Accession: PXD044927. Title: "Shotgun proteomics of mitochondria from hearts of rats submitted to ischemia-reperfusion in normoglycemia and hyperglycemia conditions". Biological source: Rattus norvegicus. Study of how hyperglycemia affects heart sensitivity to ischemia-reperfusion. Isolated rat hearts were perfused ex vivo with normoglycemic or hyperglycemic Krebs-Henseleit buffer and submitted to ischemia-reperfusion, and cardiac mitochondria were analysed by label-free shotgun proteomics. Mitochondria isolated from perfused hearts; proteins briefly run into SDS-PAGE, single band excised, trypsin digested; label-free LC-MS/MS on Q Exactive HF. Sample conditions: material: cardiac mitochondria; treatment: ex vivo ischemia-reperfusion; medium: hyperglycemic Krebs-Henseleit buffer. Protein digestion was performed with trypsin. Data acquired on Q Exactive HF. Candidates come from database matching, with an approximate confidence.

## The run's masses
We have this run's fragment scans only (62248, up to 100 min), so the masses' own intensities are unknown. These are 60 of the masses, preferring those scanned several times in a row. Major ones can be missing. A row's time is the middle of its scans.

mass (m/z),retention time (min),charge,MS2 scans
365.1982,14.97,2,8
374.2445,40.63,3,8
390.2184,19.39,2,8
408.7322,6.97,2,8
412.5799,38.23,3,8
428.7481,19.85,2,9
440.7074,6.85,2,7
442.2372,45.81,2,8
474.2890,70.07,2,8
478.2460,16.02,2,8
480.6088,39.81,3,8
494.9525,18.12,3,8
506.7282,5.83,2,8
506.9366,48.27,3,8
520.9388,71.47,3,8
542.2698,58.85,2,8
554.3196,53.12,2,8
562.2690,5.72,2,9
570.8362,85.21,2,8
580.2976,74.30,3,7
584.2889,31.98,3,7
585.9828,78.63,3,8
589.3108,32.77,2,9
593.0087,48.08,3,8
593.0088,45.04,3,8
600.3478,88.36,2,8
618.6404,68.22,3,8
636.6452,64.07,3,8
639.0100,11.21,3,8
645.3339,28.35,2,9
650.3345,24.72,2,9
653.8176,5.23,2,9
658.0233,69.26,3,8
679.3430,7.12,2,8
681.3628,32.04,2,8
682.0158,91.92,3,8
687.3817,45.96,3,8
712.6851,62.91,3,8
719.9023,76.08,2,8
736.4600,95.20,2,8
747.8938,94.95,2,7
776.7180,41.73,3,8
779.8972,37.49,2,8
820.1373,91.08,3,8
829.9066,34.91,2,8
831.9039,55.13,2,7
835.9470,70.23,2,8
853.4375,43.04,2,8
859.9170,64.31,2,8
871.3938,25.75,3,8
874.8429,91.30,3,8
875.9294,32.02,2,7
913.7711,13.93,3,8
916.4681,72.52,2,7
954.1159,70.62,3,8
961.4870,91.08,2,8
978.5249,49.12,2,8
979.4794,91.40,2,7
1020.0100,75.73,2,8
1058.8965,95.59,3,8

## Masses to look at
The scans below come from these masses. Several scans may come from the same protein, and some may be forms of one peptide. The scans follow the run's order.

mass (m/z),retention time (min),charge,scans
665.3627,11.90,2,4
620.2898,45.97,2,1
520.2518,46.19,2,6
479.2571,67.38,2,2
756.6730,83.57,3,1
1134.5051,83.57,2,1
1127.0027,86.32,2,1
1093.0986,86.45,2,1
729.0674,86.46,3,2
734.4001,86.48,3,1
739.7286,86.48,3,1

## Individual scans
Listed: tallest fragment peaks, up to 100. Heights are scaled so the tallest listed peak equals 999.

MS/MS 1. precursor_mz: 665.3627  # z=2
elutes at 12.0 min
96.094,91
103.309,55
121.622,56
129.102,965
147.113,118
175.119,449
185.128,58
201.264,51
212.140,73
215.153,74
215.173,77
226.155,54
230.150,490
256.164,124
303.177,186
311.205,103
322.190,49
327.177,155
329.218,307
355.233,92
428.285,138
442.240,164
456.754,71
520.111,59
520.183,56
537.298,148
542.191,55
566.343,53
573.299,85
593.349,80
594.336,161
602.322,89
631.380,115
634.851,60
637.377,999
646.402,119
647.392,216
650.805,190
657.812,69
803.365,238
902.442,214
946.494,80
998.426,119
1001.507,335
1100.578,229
Ion assignments: 147.113 = y1; 442.240 = y4; 803.365 = y7; 902.442 = y8; 1001.507 = y9; 1100.578 = y10; 230.150 = b2; 329.218 = b3; 428.285 = b4; 129.102 = y1-H2O; 212.140 = b2-H2O; 311.205 = b3-H2O
Best hit: TKVVVTMEHSAK, 99%
Protein: Succinyl-CoA:3-ketoacid coenzyme A transferase 1, mitochondrial (Oxct1, B2GV06)

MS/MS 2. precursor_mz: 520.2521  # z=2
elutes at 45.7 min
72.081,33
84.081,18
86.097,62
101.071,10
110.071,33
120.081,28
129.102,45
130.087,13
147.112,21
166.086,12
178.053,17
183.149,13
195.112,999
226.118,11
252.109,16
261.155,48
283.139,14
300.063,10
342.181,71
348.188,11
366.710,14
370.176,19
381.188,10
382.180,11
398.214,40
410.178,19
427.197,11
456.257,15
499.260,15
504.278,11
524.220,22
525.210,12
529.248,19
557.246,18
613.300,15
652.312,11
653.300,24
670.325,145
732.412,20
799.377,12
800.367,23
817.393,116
Ion assignments: none
Best hit: no reliable match

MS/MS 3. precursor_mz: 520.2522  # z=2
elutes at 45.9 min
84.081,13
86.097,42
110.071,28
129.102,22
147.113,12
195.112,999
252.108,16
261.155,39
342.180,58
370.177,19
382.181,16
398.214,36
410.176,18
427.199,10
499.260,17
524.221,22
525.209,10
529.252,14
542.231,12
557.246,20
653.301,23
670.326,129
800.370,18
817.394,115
Ion assignments: none
Best hit: none found

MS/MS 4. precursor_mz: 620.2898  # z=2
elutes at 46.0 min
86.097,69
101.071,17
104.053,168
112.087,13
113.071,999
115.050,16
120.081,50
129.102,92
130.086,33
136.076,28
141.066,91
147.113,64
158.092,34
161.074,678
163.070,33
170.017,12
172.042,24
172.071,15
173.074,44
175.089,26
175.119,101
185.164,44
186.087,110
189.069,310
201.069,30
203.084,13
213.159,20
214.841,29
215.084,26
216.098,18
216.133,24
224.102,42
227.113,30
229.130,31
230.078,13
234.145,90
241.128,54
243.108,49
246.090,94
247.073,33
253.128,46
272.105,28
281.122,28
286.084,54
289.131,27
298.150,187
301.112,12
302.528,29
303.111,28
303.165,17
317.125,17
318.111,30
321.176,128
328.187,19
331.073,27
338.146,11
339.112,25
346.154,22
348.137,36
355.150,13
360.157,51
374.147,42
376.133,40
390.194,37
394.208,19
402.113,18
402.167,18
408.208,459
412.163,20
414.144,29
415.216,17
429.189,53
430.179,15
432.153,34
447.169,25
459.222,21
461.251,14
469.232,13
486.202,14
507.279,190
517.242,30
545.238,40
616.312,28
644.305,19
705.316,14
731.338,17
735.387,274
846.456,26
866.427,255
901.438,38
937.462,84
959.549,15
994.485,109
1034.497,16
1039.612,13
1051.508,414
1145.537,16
Ion assignments: 147.113 = y1; 234.145 = y2; 321.176 = y3; 408.208 = y4; 507.279 = y5; 735.387 = y7; 866.427 = y8; 937.462 = y9; 469.232 = y9^2+; 994.485 = y10; 1051.508 = y11; 189.069 = b2; 246.090 = b3; 303.111 = b4; 374.147 = b5; 129.102 = y1-H2O; 130.086 = y1-NH3; 216.133 = y2-H2O; 303.165 = y3-H2O; 390.194 = y4-H2O; 161.074 = a2; 346.154 = a5; 115.050 = GG internal; 175.089 = AM-CO internal; 185.164 = LV-CO internal; 186.087 = GGA internal; 203.084 = AM internal; 213.159 = LV internal; 247.073 = MD internal; 317.125 = MGGA internal; 318.111 = AMD internal; 328.187 = DLV internal; 360.157 = MDL internal; 415.216 = DLVS internal; 86.097 = imm. L/I; 104.053 = imm. M
Best hit: GMGGAMDLVSSSK, 99%
Protein: Succinyl-CoA:3-ketoacid coenzyme A transferase 1, mitochondrial (Oxct1, B2GV06)

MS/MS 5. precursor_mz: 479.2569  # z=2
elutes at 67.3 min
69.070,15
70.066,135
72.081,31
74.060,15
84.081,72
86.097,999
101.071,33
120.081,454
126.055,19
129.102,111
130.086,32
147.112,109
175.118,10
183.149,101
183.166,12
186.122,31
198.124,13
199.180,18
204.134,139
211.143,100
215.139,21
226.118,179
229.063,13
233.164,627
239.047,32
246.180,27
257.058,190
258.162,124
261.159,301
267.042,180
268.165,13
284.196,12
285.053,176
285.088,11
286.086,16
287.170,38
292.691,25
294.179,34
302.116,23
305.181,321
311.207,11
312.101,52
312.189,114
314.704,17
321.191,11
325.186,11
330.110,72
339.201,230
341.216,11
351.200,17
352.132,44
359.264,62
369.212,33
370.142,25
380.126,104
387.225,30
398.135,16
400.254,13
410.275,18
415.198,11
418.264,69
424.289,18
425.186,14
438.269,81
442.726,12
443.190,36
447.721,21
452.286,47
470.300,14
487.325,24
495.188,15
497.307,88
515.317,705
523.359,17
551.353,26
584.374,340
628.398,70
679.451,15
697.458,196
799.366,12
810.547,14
Ion assignments: 147.112 = y1; 204.134 = y2; 305.181 = y3; 418.264 = y4; 515.317 = y5; 258.162 = y5^2+; 628.398 = y6; 314.704 = y6^2+; 330.110 = b2; 443.190 = b3; 129.102 = y1-H2O; 130.086 = y1-NH3; 186.122 = y2-H2O; 287.170 = y3-H2O; 400.254 = y4-H2O; 497.307 = y5-H2O; 312.101 = b2-H2O; 425.186 = b3-H2O; 302.116 = a2; 415.198 = a3; 183.149 = LP-CO internal; 211.143 = LP internal; 215.139 = TL internal; 294.179 = TLP-H2O internal; 312.189 = TLP internal; 369.212 = PLTG internal; 70.066 = imm. P; 74.060 = imm. T; 84.081 = imm. K-NH3; 86.097 = imm. L/I
Best hit: C[Nethylmaleimide]TLPLTGK, 99%
Protein: Succinyl-CoA:3-ketoacid coenzyme A transferase 1, mitochondrial (Oxct1, B2GV06)
Looks chimeric with: FIIPQIVK (2+, m/z 479.31): 246.180 = y2; 261.159 = b2; 359.264 = y3; 487.325 = y4; 584.374 = y5; 697.458 = y6

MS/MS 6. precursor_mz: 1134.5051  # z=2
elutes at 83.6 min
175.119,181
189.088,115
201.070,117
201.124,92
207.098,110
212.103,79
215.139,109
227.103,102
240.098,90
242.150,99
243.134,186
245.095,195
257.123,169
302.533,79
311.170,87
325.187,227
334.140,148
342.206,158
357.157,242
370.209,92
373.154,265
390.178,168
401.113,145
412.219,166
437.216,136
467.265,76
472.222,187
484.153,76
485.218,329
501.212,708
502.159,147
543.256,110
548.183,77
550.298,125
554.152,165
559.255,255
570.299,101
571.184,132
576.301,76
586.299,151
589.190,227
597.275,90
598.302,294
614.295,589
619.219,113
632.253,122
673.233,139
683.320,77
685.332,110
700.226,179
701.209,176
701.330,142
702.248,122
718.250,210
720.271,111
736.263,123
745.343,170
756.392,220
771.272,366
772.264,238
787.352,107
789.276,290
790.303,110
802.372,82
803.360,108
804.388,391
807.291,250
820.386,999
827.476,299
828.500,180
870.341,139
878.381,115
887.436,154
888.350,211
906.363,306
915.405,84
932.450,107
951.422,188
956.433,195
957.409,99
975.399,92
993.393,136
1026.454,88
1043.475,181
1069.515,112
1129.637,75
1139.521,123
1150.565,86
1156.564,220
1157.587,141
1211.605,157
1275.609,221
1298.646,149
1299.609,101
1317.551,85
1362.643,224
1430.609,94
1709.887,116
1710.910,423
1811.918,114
Ion assignments: 207.098 = y2; 576.301 = y5; 820.386 = y7; 951.422 = y8; 1275.609 = y11; 1362.643 = y12; 189.088 = b2; 589.190 = b5; 736.263 = b6; 807.291 = b7; 906.363 = b8; 993.393 = b9; 756.392 = y7-CH4SO; 802.372 = y7-H2O; 803.360 = y7-NH3; 887.436 = y8-CH4SO; 1211.605 = y11-CH4SO; 1298.646 = y12-CH4SO; 571.184 = b5-H2O; 718.250 = b6-H2O; 789.276 = b7-H2O; 888.350 = b8-H2O; 975.399 = b9-H2O; 1430.609 = b13-H2O; 325.187 = PNL internal; 334.140 = DFA internal; 370.209 = QQI internal; 373.154 = PM[Oxidation]Q internal; 401.113 = GC[Nethylmaleimide]D internal; 412.219 = SPNL internal; 501.212 = PM[Oxidation]QQ internal; 502.159 = TGC[Nethylmaleimide]D internal; 548.183 = GC[Nethylmaleimide]DF internal; 614.295 = PM[Oxidation]QQI internal; 701.330 = PM[Oxidation]QQIS internal
Best hit: STGC[Nethylmaleimide]DFAVSPNLMPM[Oxidation]QQIST, 99%
Protein: Succinyl-CoA:3-ketoacid coenzyme A transferase 1, mitochondrial (Oxct1, B2GV06)

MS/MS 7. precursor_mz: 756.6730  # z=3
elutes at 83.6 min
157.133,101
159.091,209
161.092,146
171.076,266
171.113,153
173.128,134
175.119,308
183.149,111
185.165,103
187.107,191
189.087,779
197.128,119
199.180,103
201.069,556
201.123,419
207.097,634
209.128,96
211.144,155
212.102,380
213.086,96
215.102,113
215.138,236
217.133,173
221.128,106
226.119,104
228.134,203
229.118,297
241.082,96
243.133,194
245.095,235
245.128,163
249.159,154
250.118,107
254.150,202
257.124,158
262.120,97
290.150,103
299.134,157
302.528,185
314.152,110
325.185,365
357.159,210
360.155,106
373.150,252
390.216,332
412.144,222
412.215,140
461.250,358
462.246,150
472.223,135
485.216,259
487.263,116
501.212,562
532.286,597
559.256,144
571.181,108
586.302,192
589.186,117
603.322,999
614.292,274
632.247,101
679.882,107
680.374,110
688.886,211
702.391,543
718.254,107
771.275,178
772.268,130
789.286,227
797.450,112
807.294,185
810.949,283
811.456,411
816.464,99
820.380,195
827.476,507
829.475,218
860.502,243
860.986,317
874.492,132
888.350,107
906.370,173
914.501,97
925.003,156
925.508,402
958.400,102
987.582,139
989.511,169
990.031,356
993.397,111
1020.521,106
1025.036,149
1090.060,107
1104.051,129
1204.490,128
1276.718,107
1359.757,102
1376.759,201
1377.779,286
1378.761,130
The same neutral mass as scan 6, at another charge and at about the same time. The peaks in common include scan 6's b2, b5, b7, b8, b9, y2 and y7.
Ion assignments: 207.097 = y2; 820.380 = y7; 189.087 = b2; 589.186 = b5; 807.294 = b7; 906.370 = b8; 993.397 = b9; 1204.490 = b11; 171.076 = b2-H2O; 571.181 = b5-H2O; 718.254 = b6-H2O; 789.286 = b7-H2O; 888.350 = b8-H2O; 161.092 = a2
Best hit: STGC[Nethylmaleimide]DFAVSPNLMPM[Oxidation]QQIST, 80% / STGC[Nethylmaleimide]DFAVSPNLM[Oxidation]PMQQIST, 5%
Positional isomers that this scan does not fully resolve.
Protein: Succinyl-CoA:3-ketoacid coenzyme A transferase 1, mitochondrial (Oxct1, B2GV06)

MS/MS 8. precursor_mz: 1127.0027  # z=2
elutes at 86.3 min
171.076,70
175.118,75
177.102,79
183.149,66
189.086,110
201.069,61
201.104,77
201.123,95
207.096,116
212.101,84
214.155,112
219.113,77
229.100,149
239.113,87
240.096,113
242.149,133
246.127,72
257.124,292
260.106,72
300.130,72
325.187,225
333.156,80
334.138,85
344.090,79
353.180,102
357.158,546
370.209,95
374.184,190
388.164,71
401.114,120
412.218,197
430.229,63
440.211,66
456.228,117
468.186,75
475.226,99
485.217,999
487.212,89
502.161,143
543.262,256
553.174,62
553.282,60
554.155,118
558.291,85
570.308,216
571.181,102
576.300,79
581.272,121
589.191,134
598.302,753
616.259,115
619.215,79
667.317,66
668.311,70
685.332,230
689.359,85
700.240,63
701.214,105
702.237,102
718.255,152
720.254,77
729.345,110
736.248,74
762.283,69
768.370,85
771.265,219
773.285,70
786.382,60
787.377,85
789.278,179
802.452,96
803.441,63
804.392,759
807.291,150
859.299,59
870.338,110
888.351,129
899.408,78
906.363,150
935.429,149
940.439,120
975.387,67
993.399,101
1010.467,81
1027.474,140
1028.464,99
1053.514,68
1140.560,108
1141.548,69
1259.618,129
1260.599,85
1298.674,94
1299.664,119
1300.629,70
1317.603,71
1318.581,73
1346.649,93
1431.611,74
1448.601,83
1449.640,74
Ion assignments: 207.096 = y2; 576.300 = y5; 804.392 = y7; 935.429 = y8; 1259.618 = y11; 1346.649 = y12; 189.086 = b2; 589.191 = b5; 736.248 = b6; 807.291 = b7; 906.363 = b8; 993.399 = b9; 1317.603 = b12; 1448.601 = b13; 430.229 = y4-H2O; 558.291 = y5-H2O; 786.382 = y7-H2O; 787.377 = y7-NH3; 171.076 = b2-H2O; 571.181 = b5-H2O; 718.255 = b6-H2O; 789.278 = b7-H2O; 888.351 = b8-H2O; 975.387 = b9-H2O; 1431.611 = b13-NH3; 325.187 = PNL internal; 334.138 = DFA internal; 357.158 = PMQ internal; 370.209 = QQI internal; 388.164 = MQQ internal; 401.114 = GC[Nethylmaleimide]D internal; 412.218 = SPNL internal; 456.228 = PNLM internal; 485.217 = PMQQ internal; 502.161 = TGC[Nethylmaleimide]D internal; 553.282 = PNLMP internal; 598.302 = PMQQI internal; 685.332 = PMQQIS internal
Best hit: STGC[Nethylmaleimide]DFAVSPNLMPMQQIST selected as M+1, 95%
Protein: Succinyl-CoA:3-ketoacid coenzyme A transferase 1, mitochondrial (Oxct1, B2GV06)

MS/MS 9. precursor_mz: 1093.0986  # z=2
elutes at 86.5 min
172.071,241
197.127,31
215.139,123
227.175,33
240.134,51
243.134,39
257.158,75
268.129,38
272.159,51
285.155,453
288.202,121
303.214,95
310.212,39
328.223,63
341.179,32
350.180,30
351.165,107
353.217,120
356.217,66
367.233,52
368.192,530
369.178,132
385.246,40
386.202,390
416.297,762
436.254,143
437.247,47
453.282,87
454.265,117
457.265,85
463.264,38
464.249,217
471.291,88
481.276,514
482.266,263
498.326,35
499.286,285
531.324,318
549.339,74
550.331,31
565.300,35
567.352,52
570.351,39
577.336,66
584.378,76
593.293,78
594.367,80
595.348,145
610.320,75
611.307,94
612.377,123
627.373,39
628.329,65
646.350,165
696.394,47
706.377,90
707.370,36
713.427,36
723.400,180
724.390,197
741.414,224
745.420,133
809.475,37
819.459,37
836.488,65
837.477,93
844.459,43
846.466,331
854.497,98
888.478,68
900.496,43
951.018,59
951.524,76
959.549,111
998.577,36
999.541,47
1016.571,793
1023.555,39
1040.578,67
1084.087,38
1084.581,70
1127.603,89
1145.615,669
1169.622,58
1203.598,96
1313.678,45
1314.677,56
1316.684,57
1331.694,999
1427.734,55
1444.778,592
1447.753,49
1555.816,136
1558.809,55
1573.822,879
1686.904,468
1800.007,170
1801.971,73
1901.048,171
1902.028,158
Ion assignments: 303.214 = y2; 416.297 = y3; 531.324 = y4; 646.350 = y5; 745.420 = y6; 846.466 = y7; 959.549 = y8; 1016.571 = y9; 1145.615 = y10; 1331.694 = y11; 1444.778 = y12; 1573.822 = y13; 1686.904 = y14; 900.496 = y15^2+; 1901.048 = y16; 951.018 = y16^2+; 172.071 = b2; 285.155 = b3; 386.202 = b4; 499.286 = b5; 741.414 = b7; 854.497 = b8; 1040.578 = b9; 1169.622 = b10; 999.541 = y9-NH3; 1127.603 = y10-H2O; 1313.678 = y11-H2O; 1314.677 = y11-NH3; 1555.816 = y13-H2O; 268.129 = b3-NH3; 368.192 = b4-H2O; 369.178 = b4-NH3; 481.276 = b5-H2O; 595.348 = b6-NH3; 723.400 = b7-H2O; 724.390 = b7-NH3; 836.488 = b8-H2O; 837.477 = b8-NH3; 1023.555 = b9-NH3; 257.158 = a3; 471.291 = a5; 1084.087 = precursor-H2O^2+; 1084.581 = precursor-NH3^2+; 197.127 = LT-H2O internal; 215.139 = LT internal; 227.175 = LI internal; 243.134 = IE internal; 272.159 = GLT internal; 310.212 = LTL-H2O internal; 328.223 = LTL internal; 356.217 = LIE internal; 385.246 = GLTL internal; 457.265 = TLIE internal; 951.524 = y16^2+ isotope
Best hit: NGLTLIELWEGLTVDDIRK, 99%
Protein: Succinyl-CoA:3-ketoacid coenzyme A transferase 1, mitochondrial (Oxct1, B2GV06)

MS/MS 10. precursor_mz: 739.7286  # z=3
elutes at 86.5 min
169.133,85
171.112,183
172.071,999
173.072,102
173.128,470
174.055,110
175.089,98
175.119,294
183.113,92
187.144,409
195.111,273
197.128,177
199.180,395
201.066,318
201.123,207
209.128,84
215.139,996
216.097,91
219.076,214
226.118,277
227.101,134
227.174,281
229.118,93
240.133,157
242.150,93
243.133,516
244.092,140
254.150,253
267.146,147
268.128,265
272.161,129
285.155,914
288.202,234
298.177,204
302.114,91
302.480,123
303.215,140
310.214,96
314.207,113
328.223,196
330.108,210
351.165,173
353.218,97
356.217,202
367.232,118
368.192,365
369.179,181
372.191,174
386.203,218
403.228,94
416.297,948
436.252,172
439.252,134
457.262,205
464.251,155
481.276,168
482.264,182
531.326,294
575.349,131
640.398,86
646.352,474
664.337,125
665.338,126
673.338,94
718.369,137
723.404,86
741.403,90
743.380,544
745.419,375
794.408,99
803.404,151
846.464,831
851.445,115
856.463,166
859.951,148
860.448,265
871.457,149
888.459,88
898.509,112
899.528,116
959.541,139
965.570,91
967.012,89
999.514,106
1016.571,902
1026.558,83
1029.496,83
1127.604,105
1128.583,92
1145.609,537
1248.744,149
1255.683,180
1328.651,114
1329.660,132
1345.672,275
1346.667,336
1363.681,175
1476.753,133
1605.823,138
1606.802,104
Relative to scan 9, the neutral mass is about 31.98 Da heavier. Recurring here: that scan's y3, y4, y5, y6, y7, y8, y9 and y10. Moved by the same mass, divided by the ion's charge: scan 9's y11 to 1363.681, y12 to 1476.753, y13 to 1605.823, y16^2+ to 967.012.
Ion assignments: 303.215 = y2; 416.297 = y3; 531.326 = y4; 646.352 = y5; 745.419 = y6; 846.464 = y7; 959.541 = y8; 1016.571 = y9; 1145.609 = y10; 1363.681 = y11; 1476.753 = y12; 1605.823 = y13; 803.404 = y13^2+; 859.951 = y14^2+; 967.012 = y16^2+; 172.071 = b2; 285.155 = b3; 386.203 = b4; 741.403 = b7; 1127.604 = y10-H2O; 1128.583 = y10-NH3; 1345.672 = y11-H2O; 1346.667 = y11-NH3; 673.338 = y11-H2O^2+; 794.408 = y13-H2O^2+; 851.445 = y14-NH3^2+; 267.146 = b3-H2O; 268.128 = b3-NH3; 368.192 = b4-H2O; 369.179 = b4-NH3; 481.276 = b5-H2O; 482.264 = b5-NH3; 723.404 = b7-H2O; 171.112 = GL internal; 173.128 = TV-CO internal; 183.113 = TV-H2O internal; 187.144 = LT-CO internal; 197.128 = LT-H2O internal; 199.180 = LI-CO internal; 201.123 = TV internal; 215.139 = LT internal; 227.174 = LI internal; 229.118 = DI internal; 243.133 = IE internal; 254.150 = GLT-H2O internal; 272.161 = GLT internal; 310.214 = LTL-H2O internal; 314.207 = LTV internal; 328.223 = LTL internal; 356.217 = LIE internal; 457.262 = TLIE internal; 173.072 = b2 isotope; 860.448 = y14^2+ isotope
Best hit: NGLTLIELW[Dioxidation]EGLTVDDIRK, 90%
Protein: Succinyl-CoA:3-ketoacid coenzyme A transferase 1, mitochondrial (Oxct1, B2GV06)

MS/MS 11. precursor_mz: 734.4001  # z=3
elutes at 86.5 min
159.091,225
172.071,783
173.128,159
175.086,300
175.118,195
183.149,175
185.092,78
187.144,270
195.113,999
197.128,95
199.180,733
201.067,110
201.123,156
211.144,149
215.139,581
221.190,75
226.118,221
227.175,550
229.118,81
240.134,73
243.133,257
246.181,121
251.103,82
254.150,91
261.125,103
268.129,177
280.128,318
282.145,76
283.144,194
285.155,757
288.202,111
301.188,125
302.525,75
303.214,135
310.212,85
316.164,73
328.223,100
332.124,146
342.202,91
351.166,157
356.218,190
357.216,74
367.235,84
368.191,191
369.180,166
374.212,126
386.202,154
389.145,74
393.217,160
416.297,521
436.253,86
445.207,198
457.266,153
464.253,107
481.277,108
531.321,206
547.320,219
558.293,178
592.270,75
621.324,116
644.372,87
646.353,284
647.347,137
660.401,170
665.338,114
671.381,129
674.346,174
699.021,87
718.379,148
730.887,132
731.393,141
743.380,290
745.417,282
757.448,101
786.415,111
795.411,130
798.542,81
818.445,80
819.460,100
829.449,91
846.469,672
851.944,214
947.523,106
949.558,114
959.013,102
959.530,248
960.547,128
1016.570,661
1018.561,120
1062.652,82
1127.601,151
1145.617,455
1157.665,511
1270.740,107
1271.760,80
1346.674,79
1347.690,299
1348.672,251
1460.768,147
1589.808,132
Compared with scan 9, this peptide measures about 16.00 Da heavier. The peaks in common include scan 9's y2, y3, y4, y5, y6, y7, y9 and y10. Moved by the same mass, divided by the ion's charge: scan 9's y11 to 1347.690, y12 to 1460.768, y13 to 1589.808, y16^2+ to 959.013.
Ion assignments: 303.214 = y2; 416.297 = y3; 531.321 = y4; 646.353 = y5; 745.417 = y6; 846.469 = y7; 1016.570 = y9; 1145.617 = y10; 1347.690 = y11; 674.346 = y11^2+; 1460.768 = y12; 730.887 = y12^2+; 1589.808 = y13; 795.411 = y13^2+; 851.944 = y14^2+; 959.013 = y16^2+; 172.071 = b2; 285.155 = b3; 386.202 = b4; 829.449 = y7-NH3; 1127.601 = y10-H2O; 665.338 = y11-H2O^2+; 268.129 = b3-NH3; 368.191 = b4-H2O; 369.180 = b4-NH3; 481.277 = b5-H2O; 310.212 = LTL-H2O internal; 328.223 = LTL internal; 356.218 = LIE internal; 389.145 = W[Oxidation]EG internal; 445.207 = ELW[Oxidation] internal; 457.266 = TLIE internal; 558.293 = IELW[Oxidation] internal; 159.091 = imm. W; 731.393 = y12^2+ isotope
Best hit: NGLTLIELW[Oxidation]EGLTVDDIRK, 90%
Protein: Succinyl-CoA:3-ketoacid coenzyme A transferase 1, mitochondrial (Oxct1, B2GV06)

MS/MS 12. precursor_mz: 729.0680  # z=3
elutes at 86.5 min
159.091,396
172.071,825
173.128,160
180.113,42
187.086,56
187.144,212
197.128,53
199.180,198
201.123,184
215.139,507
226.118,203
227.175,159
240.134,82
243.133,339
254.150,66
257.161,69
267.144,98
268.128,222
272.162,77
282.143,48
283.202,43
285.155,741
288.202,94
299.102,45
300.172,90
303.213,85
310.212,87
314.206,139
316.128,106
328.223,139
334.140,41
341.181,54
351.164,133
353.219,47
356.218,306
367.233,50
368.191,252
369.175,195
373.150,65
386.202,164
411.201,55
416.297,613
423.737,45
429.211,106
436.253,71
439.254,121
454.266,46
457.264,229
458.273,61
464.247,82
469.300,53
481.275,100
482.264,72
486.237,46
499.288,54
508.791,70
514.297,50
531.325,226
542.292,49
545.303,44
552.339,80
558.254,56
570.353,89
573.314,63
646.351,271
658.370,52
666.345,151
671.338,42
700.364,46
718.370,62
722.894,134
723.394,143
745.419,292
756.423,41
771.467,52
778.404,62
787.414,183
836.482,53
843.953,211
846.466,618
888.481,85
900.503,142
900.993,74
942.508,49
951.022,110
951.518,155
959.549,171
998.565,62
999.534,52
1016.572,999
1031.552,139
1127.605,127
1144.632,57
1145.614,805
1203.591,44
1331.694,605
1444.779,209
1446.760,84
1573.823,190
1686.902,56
The same neutral mass as scan 9, at another charge and at about the same time. Shared peaks include scan 9's y9, y10, y11, y12, y13, y14, y15^2+ and y16^2+.
Ion assignments: 303.213 = y2; 416.297 = y3; 531.325 = y4; 646.351 = y5; 745.419 = y6; 846.466 = y7; 423.737 = y7^2+; 959.549 = y8; 1016.572 = y9; 508.791 = y9^2+; 1145.614 = y10; 573.314 = y10^2+; 1331.694 = y11; 666.345 = y11^2+; 1444.779 = y12; 722.894 = y12^2+; 1573.823 = y13; 787.414 = y13^2+; 1686.902 = y14; 843.953 = y14^2+; 900.503 = y15^2+; 951.022 = y16^2+; 172.071 = b2; 285.155 = b3; 386.202 = b4; 499.288 = b5; 514.297 = y4-NH3; 998.565 = y9-H2O; 1127.605 = y10-H2O; 778.404 = y13-H2O^2+; 267.144 = b3-H2O; 268.128 = b3-NH3; 368.191 = b4-H2O; 369.175 = b4-NH3; 481.275 = b5-H2O; 482.264 = b5-NH3; 836.482 = b8-H2O; 257.161 = a3; 723.394 = precursor-NH3^3+; 187.144 = LT-CO internal; 197.128 = LT-H2O internal; 199.180 = LI-CO internal; 215.139 = LT internal; 227.175 = LI internal; 243.133 = IE internal; 254.150 = GLT-H2O internal; 272.162 = GLT internal; 300.172 = LW internal; 310.212 = LTL-H2O internal; 316.128 = WE internal; 328.223 = LTL internal; 356.218 = LIE internal; 373.150 = WEG internal; 411.201 = ELW-H2O internal; 429.211 = ELW internal; 457.264 = TLIE internal; 469.300 = LIEL internal; 486.237 = LWEG internal; 542.292 = IELW internal; 558.254 = ELWE internal; 159.091 = imm. W; 951.518 = y16^2+ isotope
Best hit: NGLTLIELWEGLTVDDIRK, 99%
Protein: Succinyl-CoA:3-ketoacid coenzyme A transferase 1, mitochondrial (Oxct1, B2GV06)
Looks chimeric with: TVLIMELINNVAK (2+, m/z 729.42): 201.123 = b2; 314.206 = b3; 545.303 = y5; 771.467 = y7; 1031.552 = y9; 1144.632 = y10

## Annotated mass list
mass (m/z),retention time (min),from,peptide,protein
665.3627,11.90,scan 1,TKVVVTMEHSAK,Oxct1
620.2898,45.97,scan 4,GMGGAMDLVSSSK,Oxct1
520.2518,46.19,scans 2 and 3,unknown,-
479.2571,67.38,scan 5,C[Nethylmaleimide]TLPLTGK,Oxct1
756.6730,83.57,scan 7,STGC[Nethylmaleimide]DFAVSPNLMPM[Oxidation]QQIST (site uncertain),Oxct1
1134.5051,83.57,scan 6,STGC[Nethylmaleimide]DFAVSPNLMPM[Oxidation]QQIST,Oxct1
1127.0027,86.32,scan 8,STGC[Nethylmaleimide]DFAVSPNLMPMQQIST selected as M+1,Oxct1
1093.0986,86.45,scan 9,NGLTLIELWEGLTVDDIRK,Oxct1
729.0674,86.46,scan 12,NGLTLIELWEGLTVDDIRK,Oxct1
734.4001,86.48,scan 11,NGLTLIELW[Oxidation]EGLTVDDIRK,Oxct1
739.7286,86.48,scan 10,NGLTLIELW[Dioxidation]EGLTVDDIRK,Oxct1

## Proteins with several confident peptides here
- Scans 1, 4, 5, 6, 7, 8, 9, 10, 11 and 12: 5 peptides of Succinyl-CoA:3-ketoacid coenzyme A transferase 1, mitochondrial (Oxct1, B2GV06). These scans cover residues 422-446, 456-463 and 482-520 of its 520 residues.